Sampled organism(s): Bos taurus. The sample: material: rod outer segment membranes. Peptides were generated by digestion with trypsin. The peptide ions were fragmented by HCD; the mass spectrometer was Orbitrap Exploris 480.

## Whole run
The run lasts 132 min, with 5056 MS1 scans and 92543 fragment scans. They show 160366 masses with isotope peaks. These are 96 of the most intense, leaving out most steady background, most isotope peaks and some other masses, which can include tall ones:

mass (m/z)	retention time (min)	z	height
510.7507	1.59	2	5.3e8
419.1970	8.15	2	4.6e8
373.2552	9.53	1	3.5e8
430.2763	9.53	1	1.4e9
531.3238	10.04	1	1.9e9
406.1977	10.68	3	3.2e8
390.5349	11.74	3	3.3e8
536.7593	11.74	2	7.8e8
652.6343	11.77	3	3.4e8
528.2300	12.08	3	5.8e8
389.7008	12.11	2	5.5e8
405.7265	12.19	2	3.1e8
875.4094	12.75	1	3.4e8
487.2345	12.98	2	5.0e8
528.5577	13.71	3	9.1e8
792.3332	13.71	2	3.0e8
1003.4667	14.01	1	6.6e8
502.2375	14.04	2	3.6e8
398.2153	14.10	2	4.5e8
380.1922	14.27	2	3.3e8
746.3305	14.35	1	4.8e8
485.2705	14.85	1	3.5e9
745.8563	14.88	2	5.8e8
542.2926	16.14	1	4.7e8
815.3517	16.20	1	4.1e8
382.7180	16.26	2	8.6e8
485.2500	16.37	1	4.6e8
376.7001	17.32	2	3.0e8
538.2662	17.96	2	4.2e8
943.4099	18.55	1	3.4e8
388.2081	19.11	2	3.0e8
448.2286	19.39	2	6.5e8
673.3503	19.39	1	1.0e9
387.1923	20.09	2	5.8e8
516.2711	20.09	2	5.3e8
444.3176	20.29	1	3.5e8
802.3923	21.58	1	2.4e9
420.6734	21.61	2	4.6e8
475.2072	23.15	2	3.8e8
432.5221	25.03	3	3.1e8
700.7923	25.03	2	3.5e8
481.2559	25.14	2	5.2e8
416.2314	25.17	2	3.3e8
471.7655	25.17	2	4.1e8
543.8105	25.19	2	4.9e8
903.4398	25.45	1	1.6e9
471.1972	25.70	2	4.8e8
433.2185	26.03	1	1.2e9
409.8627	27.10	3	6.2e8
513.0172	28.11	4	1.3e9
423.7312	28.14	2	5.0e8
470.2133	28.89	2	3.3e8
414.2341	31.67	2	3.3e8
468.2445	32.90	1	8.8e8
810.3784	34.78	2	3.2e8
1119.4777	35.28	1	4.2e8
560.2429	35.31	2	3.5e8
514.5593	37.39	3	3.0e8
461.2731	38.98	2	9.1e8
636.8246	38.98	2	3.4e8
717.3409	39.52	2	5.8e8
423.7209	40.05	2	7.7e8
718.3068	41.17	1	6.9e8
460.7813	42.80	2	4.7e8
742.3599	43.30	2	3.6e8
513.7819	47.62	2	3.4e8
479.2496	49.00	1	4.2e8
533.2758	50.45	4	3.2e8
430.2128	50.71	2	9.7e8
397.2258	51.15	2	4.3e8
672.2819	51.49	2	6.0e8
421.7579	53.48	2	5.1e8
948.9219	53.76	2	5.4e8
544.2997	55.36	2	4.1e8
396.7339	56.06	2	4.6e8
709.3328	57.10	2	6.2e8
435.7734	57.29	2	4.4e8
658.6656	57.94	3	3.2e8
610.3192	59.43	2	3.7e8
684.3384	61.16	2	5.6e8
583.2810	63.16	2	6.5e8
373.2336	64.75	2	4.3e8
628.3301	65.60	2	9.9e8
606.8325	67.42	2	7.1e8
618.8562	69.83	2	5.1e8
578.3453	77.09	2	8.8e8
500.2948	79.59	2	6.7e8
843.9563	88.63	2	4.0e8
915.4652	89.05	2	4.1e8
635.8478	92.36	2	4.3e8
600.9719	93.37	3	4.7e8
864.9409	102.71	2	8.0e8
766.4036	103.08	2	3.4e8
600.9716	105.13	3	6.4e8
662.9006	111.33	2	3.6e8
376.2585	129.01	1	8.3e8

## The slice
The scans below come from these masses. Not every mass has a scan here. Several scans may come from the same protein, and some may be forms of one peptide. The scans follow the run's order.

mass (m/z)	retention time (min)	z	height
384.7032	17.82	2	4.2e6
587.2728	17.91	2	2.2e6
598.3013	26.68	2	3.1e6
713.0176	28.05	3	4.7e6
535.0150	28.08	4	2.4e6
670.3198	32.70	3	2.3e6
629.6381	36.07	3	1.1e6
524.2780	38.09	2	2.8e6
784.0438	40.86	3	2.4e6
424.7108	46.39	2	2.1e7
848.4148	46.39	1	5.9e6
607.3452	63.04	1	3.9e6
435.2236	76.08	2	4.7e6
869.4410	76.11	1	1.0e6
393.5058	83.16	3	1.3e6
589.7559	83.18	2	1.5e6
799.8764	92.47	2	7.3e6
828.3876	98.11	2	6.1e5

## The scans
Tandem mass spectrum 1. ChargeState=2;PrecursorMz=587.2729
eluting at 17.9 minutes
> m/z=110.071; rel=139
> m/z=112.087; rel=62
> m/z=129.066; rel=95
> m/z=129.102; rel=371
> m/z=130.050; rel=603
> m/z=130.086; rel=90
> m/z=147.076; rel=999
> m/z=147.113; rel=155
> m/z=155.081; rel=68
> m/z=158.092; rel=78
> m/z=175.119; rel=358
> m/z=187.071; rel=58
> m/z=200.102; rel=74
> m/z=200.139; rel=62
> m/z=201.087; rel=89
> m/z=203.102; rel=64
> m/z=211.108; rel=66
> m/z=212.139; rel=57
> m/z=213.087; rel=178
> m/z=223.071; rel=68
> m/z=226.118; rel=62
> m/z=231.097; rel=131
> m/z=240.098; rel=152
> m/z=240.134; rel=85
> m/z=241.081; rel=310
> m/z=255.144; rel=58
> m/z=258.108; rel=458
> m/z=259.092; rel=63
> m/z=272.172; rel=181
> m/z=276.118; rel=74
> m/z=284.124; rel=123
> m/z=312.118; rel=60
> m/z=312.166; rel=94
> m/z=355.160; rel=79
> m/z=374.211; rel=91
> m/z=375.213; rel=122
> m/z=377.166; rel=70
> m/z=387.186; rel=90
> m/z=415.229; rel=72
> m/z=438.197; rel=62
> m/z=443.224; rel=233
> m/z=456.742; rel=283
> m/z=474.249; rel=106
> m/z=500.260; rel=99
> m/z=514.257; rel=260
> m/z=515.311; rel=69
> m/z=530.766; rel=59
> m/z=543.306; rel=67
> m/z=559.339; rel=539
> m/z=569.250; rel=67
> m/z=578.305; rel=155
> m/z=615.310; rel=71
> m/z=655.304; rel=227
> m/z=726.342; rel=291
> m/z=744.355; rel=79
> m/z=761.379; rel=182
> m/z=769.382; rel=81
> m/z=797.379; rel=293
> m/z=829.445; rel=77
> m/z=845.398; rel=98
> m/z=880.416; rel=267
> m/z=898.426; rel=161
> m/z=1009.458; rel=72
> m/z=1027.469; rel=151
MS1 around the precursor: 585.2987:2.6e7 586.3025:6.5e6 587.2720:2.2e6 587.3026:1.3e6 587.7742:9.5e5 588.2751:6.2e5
Assignment: KGEGAPDAATEQ (almost certain, 99%)
Annotated peaks:
129.066  y1-H2O
130.050  y1-NH3
147.076  y1
226.118  GAP internal
258.108  y2-H2O
259.092  y2-NH3
276.118  y2
284.124  APD internal
355.160  b4-NH3
377.166  y3
415.229  a5
443.224  b5
655.304  b7
726.342  b8
769.382  a9
797.379  b9
880.416  b10-H2O
898.426  b10
1009.458  b11-H2O
1027.469  b11

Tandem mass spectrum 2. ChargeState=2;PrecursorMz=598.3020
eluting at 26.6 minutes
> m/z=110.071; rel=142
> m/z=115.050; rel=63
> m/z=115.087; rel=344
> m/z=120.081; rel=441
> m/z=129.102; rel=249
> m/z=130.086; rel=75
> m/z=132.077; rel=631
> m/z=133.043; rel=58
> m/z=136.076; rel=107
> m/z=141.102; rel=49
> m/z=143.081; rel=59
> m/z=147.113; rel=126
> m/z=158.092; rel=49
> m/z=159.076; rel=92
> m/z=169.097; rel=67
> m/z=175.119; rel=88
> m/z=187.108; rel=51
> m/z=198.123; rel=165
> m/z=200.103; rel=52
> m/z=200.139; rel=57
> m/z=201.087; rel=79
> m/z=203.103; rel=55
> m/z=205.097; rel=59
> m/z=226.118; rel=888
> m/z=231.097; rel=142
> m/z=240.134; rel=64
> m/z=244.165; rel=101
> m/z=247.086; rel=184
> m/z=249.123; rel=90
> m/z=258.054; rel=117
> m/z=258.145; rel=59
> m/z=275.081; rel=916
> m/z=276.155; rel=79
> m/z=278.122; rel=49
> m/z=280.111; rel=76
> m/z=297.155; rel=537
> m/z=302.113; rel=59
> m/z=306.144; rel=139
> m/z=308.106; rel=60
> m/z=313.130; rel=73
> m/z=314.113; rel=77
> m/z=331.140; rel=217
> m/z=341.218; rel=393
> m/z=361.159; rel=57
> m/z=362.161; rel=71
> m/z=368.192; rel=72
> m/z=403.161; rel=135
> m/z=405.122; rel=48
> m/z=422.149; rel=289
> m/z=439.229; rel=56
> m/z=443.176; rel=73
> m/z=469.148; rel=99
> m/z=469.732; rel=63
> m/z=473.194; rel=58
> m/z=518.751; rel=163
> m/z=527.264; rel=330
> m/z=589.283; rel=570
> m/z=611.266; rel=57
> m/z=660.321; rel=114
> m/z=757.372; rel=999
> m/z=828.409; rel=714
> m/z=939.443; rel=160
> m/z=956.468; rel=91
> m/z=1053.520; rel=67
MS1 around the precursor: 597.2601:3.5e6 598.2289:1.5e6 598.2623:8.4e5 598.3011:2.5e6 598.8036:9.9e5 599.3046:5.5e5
Assignment: AAPQAPAPSEEK (almost certain, 99%)
Annotated peaks:
115.087  a2
129.102  y1-H2O
130.086  y1-NH3
143.081  b2
147.113  y1
240.134  b3
258.145  y2-H2O
276.155  y2
297.155  APQ internal
368.192  b4
439.229  b5
443.176  PSEE internal
469.732  y9-H2O(2+)
518.751  y10-NH3(2+)
527.264  y10(2+)
589.283  y5
611.266  PAPSEE internal
660.321  y6
757.372  y7
828.409  y8
939.443  y9-NH3
956.468  y9
1053.520  y10

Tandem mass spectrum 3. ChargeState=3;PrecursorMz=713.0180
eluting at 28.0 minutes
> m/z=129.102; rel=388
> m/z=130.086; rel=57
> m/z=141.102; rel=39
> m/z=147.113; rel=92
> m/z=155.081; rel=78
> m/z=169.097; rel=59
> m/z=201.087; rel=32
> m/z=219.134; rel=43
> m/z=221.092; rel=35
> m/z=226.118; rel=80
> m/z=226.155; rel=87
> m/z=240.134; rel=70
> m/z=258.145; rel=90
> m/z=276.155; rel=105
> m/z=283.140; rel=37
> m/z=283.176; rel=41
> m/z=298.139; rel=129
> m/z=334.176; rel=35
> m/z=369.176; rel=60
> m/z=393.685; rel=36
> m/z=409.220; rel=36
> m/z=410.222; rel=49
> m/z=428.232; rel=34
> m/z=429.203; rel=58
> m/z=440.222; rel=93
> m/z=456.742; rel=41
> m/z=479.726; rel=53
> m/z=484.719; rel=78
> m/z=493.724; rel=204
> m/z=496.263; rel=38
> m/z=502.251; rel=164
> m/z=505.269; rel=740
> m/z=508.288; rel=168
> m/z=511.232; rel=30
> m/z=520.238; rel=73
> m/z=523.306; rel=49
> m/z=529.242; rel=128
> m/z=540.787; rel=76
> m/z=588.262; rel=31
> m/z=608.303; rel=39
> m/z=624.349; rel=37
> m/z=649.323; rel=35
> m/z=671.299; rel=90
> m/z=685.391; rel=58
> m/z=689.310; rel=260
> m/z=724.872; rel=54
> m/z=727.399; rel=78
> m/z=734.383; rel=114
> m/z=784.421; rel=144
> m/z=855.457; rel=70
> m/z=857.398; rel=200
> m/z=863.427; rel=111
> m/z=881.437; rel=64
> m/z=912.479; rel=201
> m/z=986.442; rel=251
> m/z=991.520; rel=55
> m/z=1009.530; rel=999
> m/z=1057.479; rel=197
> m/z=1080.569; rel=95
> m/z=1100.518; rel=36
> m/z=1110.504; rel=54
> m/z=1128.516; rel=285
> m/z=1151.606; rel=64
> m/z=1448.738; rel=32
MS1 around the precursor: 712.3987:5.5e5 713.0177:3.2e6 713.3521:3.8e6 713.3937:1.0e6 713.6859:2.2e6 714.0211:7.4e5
Assignment: KEGEGSTPAEAAPGAGPKPEEK (almost certain, 99%)
Annotated peaks:
129.102  y1-H2O
130.086  y1-NH3
141.102  PA-CO internal
147.113  y1
155.081  PG internal
169.097  PA internal
201.087  AE internal
226.118  APG internal
226.155  PK internal
240.134  b2-H2O
258.145  b2
276.155  y2
283.140  PGAG internal
283.176  GPK internal
298.139  b3-NH3
369.176  PAEA internal
393.685  b8(2+)
428.232  y8(2+)
429.203  b9(2+)
456.742  y9(2+)
484.719  b10-H2O(2+)
493.724  b10(2+)
496.263  y10-H2O(2+)
502.251  y4
505.269  y10(2+)
508.288  PGAGPK internal
520.238  b11-H2O(2+)
529.242  b11(2+)
540.787  y11(2+)
588.262  b6
671.299  b7-H2O
689.310  b7
724.872  y15(2+)
727.399  y6
784.421  y7
855.457  y8
857.398  b9
912.479  y9
986.442  b10
991.520  y10-H2O
1009.530  y10
1057.479  b11
1080.569  y11
1100.518  a12
1110.504  b12-H2O
1128.516  b12
1151.606  y12
1448.738  y15

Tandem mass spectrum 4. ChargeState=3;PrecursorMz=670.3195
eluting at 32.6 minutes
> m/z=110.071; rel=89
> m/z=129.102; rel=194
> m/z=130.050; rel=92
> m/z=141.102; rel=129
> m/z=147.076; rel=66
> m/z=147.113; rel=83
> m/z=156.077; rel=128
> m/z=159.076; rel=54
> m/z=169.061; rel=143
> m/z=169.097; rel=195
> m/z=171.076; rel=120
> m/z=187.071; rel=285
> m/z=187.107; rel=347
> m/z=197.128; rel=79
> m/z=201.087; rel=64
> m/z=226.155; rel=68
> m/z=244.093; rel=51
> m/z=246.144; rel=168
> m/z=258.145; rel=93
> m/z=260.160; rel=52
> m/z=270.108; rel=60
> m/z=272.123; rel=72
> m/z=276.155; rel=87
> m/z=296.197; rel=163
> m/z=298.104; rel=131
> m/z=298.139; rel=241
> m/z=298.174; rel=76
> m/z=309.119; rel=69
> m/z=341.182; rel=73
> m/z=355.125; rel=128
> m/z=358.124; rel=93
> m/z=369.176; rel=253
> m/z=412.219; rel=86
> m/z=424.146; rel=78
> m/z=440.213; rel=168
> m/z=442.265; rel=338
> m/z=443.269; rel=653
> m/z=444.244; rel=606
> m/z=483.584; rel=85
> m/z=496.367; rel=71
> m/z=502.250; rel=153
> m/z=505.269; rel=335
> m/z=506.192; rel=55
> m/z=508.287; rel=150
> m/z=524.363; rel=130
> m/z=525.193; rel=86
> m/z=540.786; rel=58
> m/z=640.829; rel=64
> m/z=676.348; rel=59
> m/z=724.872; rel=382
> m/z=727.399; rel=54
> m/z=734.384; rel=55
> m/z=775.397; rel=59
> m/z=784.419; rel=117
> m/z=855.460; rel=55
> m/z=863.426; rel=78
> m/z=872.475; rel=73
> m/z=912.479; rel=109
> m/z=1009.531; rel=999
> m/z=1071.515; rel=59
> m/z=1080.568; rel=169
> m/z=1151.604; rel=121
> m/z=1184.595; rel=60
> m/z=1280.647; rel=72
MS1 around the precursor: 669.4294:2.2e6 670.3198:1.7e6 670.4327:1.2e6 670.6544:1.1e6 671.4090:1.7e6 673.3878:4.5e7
Against scan 3, the neutral mass is about 128.10 Da lighter. Recurring here: scan 3's y8, y9, y10, y10(2+), y11, y11(2+), y12 and y15(2+).
Assignment: EGEGSTPAEAAPGAGPKPEEK (almost certain, 99%)
Annotated peaks:
129.102  y1-H2O
147.113  y1
159.076  a2
169.061  b2-H2O
187.071  b2
244.093  GEG internal
258.145  y2-H2O
272.123  AEA internal
276.155  y2
298.104  b3-H2O
298.139  PAE internal
355.125  b4-H2O
369.176  PAEA internal
440.213  PAEAA internal
502.250  y4
505.269  y10(2+)
508.287  PGAGPK internal
540.786  y11(2+)
640.829  y13(2+)
676.348  y14(2+)
724.872  y15(2+)
727.399  y6
775.397  y16(2+)
784.419  y7
855.460  y8
912.479  y9
1009.531  y10
1080.568  y11
1151.604  y12
1280.647  y13

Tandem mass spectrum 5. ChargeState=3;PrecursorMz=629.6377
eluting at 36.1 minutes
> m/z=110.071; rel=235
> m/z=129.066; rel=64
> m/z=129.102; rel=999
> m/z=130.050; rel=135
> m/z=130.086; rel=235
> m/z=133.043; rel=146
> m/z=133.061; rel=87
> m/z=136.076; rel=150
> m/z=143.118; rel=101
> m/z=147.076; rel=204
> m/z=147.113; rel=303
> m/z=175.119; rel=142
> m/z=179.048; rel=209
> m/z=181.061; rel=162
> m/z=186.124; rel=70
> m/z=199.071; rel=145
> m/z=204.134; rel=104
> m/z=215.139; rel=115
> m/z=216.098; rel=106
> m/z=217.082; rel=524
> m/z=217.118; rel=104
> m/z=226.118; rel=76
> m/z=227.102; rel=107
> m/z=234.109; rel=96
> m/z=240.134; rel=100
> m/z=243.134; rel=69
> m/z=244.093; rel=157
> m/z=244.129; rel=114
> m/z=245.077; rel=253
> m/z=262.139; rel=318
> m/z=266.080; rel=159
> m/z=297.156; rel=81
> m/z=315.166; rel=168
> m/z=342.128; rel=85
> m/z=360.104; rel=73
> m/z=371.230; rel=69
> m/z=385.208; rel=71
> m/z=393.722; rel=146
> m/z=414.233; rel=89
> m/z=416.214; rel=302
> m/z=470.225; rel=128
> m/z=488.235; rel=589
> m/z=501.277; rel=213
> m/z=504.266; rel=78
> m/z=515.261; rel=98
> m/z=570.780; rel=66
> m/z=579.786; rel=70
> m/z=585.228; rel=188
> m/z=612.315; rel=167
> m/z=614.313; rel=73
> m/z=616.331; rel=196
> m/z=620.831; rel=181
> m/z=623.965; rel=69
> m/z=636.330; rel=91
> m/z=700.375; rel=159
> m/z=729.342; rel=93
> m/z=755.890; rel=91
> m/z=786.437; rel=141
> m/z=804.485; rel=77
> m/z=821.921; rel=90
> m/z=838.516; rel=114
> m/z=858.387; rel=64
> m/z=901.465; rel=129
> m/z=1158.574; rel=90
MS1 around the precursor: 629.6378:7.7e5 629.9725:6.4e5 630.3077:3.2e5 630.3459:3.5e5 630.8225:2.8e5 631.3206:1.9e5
Assignment: DEDQKIEQDGIKPEDK (almost certain, 99%)
Annotated peaks:
129.102  y1-H2O
130.086  y1-NH3
147.113  y1
215.139  IE-CO internal
216.098  DQ-CO internal
217.082  a2
227.102  PE internal
243.134  IE internal
244.093  DQ internal
244.129  y2-H2O
245.077  b2
262.139  y2
342.128  PED internal
360.104  b3
371.230  KIE internal
385.208  y7-NH3(2+)
393.722  y7(2+)
414.233  DGIK internal
470.225  y4-H2O
488.235  y4
515.261  y9(2+)
570.780  y10-H2O(2+)
579.786  y10(2+)
616.331  y5
623.965  parent-NH3(3+)
636.330  y11(2+)
700.375  y12(2+)
729.342  b6
755.890  y13-NH3(2+)
786.437  y7
821.921  y14(2+)
858.387  b7
901.465  y8
1158.574  y10

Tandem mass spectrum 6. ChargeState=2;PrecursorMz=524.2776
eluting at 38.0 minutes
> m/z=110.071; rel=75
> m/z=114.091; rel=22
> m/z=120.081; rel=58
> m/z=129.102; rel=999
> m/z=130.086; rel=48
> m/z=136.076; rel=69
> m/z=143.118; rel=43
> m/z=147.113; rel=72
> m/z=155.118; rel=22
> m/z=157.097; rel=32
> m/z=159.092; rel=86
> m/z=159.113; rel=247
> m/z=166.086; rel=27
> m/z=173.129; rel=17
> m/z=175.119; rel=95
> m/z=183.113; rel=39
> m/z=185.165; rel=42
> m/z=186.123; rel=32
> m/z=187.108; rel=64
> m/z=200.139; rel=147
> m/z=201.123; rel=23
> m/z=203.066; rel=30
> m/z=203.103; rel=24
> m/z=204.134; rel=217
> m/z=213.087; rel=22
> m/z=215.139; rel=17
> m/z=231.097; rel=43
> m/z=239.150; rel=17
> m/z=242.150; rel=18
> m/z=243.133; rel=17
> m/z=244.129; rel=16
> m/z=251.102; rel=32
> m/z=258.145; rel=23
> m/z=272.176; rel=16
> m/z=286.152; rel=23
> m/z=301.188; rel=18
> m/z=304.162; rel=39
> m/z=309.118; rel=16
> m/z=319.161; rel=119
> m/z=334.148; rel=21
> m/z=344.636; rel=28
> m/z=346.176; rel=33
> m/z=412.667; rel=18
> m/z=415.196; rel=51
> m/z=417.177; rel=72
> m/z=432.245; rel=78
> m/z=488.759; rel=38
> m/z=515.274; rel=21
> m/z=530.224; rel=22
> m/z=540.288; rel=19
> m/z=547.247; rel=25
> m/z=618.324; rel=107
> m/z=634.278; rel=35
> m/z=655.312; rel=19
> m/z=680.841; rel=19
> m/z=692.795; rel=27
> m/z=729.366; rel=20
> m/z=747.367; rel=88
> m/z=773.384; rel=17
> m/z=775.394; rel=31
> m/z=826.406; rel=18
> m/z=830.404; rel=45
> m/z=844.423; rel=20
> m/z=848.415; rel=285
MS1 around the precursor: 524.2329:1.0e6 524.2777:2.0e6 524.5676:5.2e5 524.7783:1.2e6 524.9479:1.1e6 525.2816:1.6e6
Assignment: AKTEWLDGK (almost certain, 99%)
Annotated peaks:
129.102  y1-H2O
130.086  y1-NH3
147.113  y1
159.092  imm W
183.113  b2-NH3
186.123  y2-H2O
187.108  y2-NH3
200.139  b2
204.134  y2
301.188  b3
319.161  y3
415.196  WLD internal
417.177  TEW internal
432.245  y4
488.759  y8(2+)
515.274  parent-H2O(2+)
618.324  y5
747.367  y6
826.406  b7-H2O
830.404  y7-H2O
844.423  b7
848.415  y7

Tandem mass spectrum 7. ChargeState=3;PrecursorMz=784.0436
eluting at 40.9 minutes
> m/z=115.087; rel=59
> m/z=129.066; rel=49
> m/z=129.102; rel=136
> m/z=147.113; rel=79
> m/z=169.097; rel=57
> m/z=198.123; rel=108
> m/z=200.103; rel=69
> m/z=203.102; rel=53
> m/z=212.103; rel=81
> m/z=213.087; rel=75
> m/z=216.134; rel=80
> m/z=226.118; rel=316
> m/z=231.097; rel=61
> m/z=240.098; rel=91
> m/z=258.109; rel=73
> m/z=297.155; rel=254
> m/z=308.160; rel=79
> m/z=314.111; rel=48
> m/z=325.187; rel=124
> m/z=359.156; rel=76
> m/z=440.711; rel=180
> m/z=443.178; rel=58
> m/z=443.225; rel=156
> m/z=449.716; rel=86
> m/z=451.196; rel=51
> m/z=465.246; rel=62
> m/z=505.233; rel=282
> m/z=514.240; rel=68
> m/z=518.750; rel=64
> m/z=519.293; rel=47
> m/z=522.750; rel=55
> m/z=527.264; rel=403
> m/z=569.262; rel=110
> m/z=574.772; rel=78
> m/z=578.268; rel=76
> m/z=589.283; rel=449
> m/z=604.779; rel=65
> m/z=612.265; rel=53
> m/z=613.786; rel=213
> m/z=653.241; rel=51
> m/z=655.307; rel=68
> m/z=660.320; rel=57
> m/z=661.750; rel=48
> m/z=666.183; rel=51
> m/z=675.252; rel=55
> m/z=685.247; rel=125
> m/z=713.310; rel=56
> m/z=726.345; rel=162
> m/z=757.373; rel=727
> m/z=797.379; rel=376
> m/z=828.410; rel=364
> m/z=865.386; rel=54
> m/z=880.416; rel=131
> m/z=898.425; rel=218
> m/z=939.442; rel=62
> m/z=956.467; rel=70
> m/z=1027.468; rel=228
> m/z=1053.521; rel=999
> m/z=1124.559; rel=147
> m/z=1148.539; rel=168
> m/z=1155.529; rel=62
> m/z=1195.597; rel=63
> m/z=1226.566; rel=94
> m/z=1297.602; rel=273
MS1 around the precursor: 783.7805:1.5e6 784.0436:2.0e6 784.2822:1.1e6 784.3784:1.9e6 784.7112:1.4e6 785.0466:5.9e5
Relative to scan 2, the neutral mass is about 1154.52 Da heavier. Recurring here: that scan's y1, y5, y6, y7, y8, y9, y10 and y10(2+). Moved by the same mass: scan 2's b2 to 1297.602 (b14 here).
Assignment: KGEGAPDAATEQAAPQAPAPSEEK (almost certain, 99%)
Annotated peaks:
129.066  GA internal
129.102  y1-H2O
147.113  y1
169.097  b2-NH3
198.123  PQ-CO internal
200.103  QA internal
203.102  y3(2+)
213.087  PD internal
226.118  PQ internal
231.097  TE internal
240.098  EQ-H2O internal
258.109  EQ internal
297.155  b3-H2O
359.156  TEQ internal
440.711  b10-H2O(2+)
443.178  PSEE internal
443.225  b5
449.716  b10(2+)
465.246  PQAPA internal
505.233  b11-H2O(2+)
514.240  b11(2+)
518.750  y10-NH3(2+)
527.264  y10(2+)
569.262  b12-H2O(2+)
578.268  b12(2+)
589.283  y5
604.779  b13-H2O(2+)
613.786  b13(2+)
655.307  b7
660.320  y6
726.345  b8
757.373  y7
797.379  b9
828.410  y8
880.416  b10-H2O
898.425  b10
939.442  y9-NH3
956.467  y9
1027.468  b11
1053.521  y10
1124.559  y11
1155.529  b12
1195.597  y12
1226.566  b13
1297.602  b14

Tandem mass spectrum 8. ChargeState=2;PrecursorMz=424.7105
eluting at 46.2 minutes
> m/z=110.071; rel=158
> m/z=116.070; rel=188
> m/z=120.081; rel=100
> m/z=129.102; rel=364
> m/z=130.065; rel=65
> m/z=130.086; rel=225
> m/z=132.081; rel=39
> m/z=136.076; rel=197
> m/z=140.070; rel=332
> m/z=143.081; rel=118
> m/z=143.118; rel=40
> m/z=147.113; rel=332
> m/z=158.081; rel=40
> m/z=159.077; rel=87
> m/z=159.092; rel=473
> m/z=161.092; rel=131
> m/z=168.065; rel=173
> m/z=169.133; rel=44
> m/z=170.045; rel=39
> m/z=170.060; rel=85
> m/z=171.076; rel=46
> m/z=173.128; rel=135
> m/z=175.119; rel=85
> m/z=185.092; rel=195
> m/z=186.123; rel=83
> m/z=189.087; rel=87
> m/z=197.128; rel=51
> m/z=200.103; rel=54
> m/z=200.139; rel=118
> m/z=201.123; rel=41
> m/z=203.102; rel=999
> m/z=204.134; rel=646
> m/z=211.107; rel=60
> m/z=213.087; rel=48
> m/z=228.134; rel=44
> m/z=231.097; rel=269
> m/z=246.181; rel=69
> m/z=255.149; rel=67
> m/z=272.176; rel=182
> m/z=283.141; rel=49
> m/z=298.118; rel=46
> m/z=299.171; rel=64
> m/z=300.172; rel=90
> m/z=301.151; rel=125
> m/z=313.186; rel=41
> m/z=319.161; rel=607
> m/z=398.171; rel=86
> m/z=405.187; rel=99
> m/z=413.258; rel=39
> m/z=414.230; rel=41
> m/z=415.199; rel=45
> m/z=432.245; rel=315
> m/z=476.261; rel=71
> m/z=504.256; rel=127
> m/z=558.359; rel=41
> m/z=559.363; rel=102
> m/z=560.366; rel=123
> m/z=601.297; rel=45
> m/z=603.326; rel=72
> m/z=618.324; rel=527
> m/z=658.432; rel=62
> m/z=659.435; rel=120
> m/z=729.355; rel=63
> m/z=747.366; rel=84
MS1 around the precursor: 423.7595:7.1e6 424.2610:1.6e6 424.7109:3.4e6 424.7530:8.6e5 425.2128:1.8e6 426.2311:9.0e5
Compared with scan 6, this peptide measures about 199.13 Da lighter. The peaks in common include scan 6's y1, y2, y3, y4, y5 and y6.
Assignment: TEWLDGK (almost certain, 99%)
Annotated peaks:
129.102  y1-H2O
130.086  y1-NH3
147.113  y1
159.092  imm W
186.123  y2-H2O
203.102  a2
204.134  y2
213.087  b2-H2O
231.097  b2
272.176  WL-CO internal
300.172  WL internal
301.151  y3-H2O
319.161  y3
414.230  y4-H2O
415.199  WLD internal
432.245  y4
601.297  y5-NH3
618.324  y5
729.355  y6-H2O
747.366  y6

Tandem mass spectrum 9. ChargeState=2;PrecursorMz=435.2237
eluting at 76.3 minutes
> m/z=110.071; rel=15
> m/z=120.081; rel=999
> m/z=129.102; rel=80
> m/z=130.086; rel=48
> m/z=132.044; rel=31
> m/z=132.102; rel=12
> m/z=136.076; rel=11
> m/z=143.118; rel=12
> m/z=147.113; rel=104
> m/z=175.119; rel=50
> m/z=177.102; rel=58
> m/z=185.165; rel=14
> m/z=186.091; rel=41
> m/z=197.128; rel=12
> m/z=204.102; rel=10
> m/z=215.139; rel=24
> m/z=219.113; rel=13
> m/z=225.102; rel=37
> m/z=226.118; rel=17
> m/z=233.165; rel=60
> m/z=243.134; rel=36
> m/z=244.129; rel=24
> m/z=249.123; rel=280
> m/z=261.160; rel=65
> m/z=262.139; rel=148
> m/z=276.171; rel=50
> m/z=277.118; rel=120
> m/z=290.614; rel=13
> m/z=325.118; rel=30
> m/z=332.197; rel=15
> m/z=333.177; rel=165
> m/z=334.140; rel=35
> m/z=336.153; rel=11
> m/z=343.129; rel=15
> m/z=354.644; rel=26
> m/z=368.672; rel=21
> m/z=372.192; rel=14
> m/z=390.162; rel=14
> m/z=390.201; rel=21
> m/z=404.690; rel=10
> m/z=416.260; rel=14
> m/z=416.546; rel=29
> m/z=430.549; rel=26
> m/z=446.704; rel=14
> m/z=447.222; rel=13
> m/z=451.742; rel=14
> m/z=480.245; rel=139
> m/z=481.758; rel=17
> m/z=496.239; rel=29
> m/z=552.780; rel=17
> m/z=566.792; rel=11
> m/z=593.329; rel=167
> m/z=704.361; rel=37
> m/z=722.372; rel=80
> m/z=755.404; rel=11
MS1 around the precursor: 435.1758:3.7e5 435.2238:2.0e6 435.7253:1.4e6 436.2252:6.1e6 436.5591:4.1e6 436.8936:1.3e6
Assignment: FELFADK (almost certain, 99%)
Annotated peaks:
120.081  imm F
129.102  y1-H2O
130.086  y1-NH3
147.113  y1
215.139  EL-CO internal
219.113  FA internal
233.165  LF-CO internal
243.134  EL internal
244.129  y2-H2O
249.123  a2
261.160  LF internal
262.139  y2
277.118  b2
332.197  LFA internal
333.177  y3
334.140  FAD internal
372.192  b3-H2O
390.201  b3
447.222  LFAD internal
480.245  y4
593.329  y5
704.361  y6-H2O
722.372  y6

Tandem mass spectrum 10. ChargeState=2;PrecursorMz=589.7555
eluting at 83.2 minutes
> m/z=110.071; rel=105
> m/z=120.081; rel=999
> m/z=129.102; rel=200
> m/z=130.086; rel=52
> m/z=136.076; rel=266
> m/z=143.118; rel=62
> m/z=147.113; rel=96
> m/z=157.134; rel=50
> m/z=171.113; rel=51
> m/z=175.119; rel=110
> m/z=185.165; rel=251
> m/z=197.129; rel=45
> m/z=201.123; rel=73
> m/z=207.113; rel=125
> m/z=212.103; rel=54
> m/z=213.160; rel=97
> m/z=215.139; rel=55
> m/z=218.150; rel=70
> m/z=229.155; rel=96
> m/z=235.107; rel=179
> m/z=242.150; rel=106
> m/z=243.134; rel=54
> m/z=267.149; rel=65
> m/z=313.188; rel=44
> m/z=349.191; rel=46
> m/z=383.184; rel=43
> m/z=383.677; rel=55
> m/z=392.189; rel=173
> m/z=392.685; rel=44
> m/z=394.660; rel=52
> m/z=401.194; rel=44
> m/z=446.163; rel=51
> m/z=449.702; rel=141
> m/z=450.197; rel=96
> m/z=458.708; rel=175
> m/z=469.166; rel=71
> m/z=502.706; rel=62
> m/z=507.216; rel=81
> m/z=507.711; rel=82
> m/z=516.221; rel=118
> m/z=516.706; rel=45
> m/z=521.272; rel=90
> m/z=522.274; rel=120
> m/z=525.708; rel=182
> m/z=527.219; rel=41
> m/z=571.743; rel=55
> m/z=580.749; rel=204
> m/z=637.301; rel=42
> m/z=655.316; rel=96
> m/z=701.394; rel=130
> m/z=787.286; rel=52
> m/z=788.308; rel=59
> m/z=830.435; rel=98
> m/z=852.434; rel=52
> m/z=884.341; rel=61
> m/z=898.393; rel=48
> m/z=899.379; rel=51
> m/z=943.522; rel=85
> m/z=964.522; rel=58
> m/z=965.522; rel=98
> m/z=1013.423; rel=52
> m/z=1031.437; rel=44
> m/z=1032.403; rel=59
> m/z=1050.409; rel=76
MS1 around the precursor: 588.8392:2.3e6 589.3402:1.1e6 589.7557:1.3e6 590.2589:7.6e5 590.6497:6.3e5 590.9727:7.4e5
Assignment: FDDENFILK and a calcium ion in place of two protons (+37.947 Da), position not fixed by the fragments (highly likely, 90%)
Annotated peaks:
120.081  imm F
129.102  y1-H2O
130.086  y1-NH3
147.113  y1
235.107  a2
392.189  y6-H2O(2+)
392.685  y6-NH3(2+)
401.194  y6(2+)
449.702  y7-H2O(2+)
450.197  y7-NH3(2+)
458.708  y7(2+)
507.216  y8-H2O(2+)
507.711  y8-NH3(2+)
516.221  y8(2+)
580.749  parent-H2O(2+)
898.393  y7-H2O
899.379  y7-NH3
1013.423  y8-H2O
1031.437  y8
1032.403  b8

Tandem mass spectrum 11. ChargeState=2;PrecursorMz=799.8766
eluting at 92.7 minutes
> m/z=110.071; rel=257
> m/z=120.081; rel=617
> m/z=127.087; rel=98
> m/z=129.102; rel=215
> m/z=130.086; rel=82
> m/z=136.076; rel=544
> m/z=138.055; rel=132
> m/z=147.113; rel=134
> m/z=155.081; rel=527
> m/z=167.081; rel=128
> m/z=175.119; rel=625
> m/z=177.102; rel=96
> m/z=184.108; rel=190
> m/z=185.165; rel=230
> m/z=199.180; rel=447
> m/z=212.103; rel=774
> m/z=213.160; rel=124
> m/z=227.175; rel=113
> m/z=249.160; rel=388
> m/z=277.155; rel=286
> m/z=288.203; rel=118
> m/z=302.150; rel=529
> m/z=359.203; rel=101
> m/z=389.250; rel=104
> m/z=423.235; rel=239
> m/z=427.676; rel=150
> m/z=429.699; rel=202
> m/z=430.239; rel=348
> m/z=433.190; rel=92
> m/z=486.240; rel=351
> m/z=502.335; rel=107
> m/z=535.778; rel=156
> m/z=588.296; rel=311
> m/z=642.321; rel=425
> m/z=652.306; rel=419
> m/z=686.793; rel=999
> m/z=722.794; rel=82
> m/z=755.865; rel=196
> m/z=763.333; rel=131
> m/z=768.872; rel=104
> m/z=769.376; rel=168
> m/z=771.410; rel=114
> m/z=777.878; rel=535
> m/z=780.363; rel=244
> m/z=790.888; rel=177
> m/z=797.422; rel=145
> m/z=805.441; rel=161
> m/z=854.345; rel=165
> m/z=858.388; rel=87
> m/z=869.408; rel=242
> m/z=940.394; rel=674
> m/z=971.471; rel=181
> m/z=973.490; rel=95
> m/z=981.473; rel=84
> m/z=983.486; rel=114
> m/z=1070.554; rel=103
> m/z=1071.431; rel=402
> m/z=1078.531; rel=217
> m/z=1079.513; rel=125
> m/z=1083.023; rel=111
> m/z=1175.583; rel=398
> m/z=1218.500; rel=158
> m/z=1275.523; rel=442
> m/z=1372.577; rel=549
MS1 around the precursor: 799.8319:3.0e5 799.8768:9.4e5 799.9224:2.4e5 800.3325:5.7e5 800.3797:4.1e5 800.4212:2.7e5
Assignment: IIPGFMC[Carbamidomethyl]QGGDFTR (almost certain, 99%)
Annotated peaks:
120.081  imm F
175.119  y1
199.180  a2
227.175  b2
302.150  PGF internal
423.235  y3
433.190  PGFM internal
652.306  y6
686.793  y12(2+)
763.333  y7-NH3
780.363  y7
940.394  y8
1071.431  y9
1218.500  y10
1275.523  y11
1372.577  y12

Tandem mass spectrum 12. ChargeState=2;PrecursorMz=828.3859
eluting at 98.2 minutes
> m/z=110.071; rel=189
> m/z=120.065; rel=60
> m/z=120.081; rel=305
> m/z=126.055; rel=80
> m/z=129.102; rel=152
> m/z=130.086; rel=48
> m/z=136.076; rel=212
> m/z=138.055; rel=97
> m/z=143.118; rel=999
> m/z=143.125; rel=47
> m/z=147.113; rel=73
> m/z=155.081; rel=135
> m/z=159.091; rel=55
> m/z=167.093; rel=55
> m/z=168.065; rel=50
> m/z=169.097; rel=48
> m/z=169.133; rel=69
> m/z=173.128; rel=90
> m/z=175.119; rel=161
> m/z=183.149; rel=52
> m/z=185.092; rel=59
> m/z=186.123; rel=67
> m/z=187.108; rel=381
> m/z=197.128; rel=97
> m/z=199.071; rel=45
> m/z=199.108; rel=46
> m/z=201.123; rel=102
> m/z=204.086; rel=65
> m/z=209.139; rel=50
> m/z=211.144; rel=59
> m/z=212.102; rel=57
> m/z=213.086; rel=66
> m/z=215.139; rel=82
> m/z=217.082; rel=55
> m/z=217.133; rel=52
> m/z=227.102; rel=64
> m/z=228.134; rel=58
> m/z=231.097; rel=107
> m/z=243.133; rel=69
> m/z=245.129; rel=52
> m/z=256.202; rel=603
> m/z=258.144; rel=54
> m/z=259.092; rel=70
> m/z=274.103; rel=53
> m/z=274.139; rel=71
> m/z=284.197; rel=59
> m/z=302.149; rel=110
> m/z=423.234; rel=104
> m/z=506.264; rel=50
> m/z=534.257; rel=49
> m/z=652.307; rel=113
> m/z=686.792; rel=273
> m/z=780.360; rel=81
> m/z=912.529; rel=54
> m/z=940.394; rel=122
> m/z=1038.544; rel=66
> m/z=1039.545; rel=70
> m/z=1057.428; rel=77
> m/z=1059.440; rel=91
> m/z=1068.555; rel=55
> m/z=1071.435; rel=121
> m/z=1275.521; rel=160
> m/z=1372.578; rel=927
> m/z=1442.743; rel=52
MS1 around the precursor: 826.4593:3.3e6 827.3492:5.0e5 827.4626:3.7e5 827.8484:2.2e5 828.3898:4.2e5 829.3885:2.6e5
Against scan 11, this peptide measures about 57.02 Da heavier. Shared peaks include that scan's y3, y6, y7, y8, y9, y11, y12 and y12(2+). Moved by the same mass: that scan's b2 to 284.197.
Assignment: [Carbamidomethyl]-IIPGFMC[Carbamidomethyl]QGGDFTR (more likely than not, 70%)
Annotated peaks:
120.081  imm F
143.118  a1
155.081  PG internal
175.119  y1
183.149  IP-CO internal
211.144  IP internal
256.202  a2
284.197  b2
302.149  PGF internal
423.234  y3
652.307  y6
686.792  y12(2+)
780.360  y7
940.394  y8
1071.435  y9
1275.521  y11
1372.578  y12

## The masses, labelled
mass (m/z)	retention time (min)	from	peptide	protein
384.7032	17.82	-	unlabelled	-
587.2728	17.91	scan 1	KGEGAPDAATEQ	GAP43
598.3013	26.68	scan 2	AAPQAPAPSEEK	GAP43
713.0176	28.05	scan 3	KEGEGSTPAEAAPGAGPKPEEK	GAP43
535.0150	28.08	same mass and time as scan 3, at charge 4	KEGEGSTPAEAAPGAGPKPEEK	GAP43
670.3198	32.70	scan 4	EGEGSTPAEAAPGAGPKPEEK	GAP43
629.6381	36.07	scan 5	DEDQKIEQDGIKPEDK	GAP43
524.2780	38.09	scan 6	AKTEWLDGK	PPIA
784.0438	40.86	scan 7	KGEGAPDAATEQAAPQAPAPSEEK	GAP43
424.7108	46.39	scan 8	TEWLDGK	PPIA
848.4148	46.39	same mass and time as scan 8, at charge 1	TEWLDGK	PPIA
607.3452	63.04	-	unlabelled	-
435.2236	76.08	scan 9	FELFADK	PPIA
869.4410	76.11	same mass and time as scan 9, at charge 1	FELFADK	PPIA
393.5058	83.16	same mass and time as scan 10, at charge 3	FDDENFILK + a calcium ion in place of two protons (+37.947 Da) (site open)	PPIA (or a close relative)
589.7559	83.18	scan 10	FDDENFILK, carrying a calcium ion in place of two protons (+37.947 Da) at an undetermined site	PPIA (or a close relative)
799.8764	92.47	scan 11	IIPGFMC[Carbamidomethyl]QGGDFTR	PPIA
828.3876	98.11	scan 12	[Carbamidomethyl]-IIPGFMC[Carbamidomethyl]QGGDFTR (uncertain)	PPIA, if the peptide is right

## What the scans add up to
- Scans 1, 2, 3, 4, 5 and 7: 6 peptides of Neuromodulin (GAP43, P06836). These scans cover residues 15-30, 81-102 and 115-138 of its 242 residues.
- Scans 6, 8, 9, 10 and 11: 5 peptides of Peptidyl-prolyl cis-trans isomerase A (PPIA, P62935). These scans cover residues 22-28, 56-69, 83-91 and 117-125 of its 164 residues. 1 of the peptides could also come from a close relative. Scan 12 may belong here too.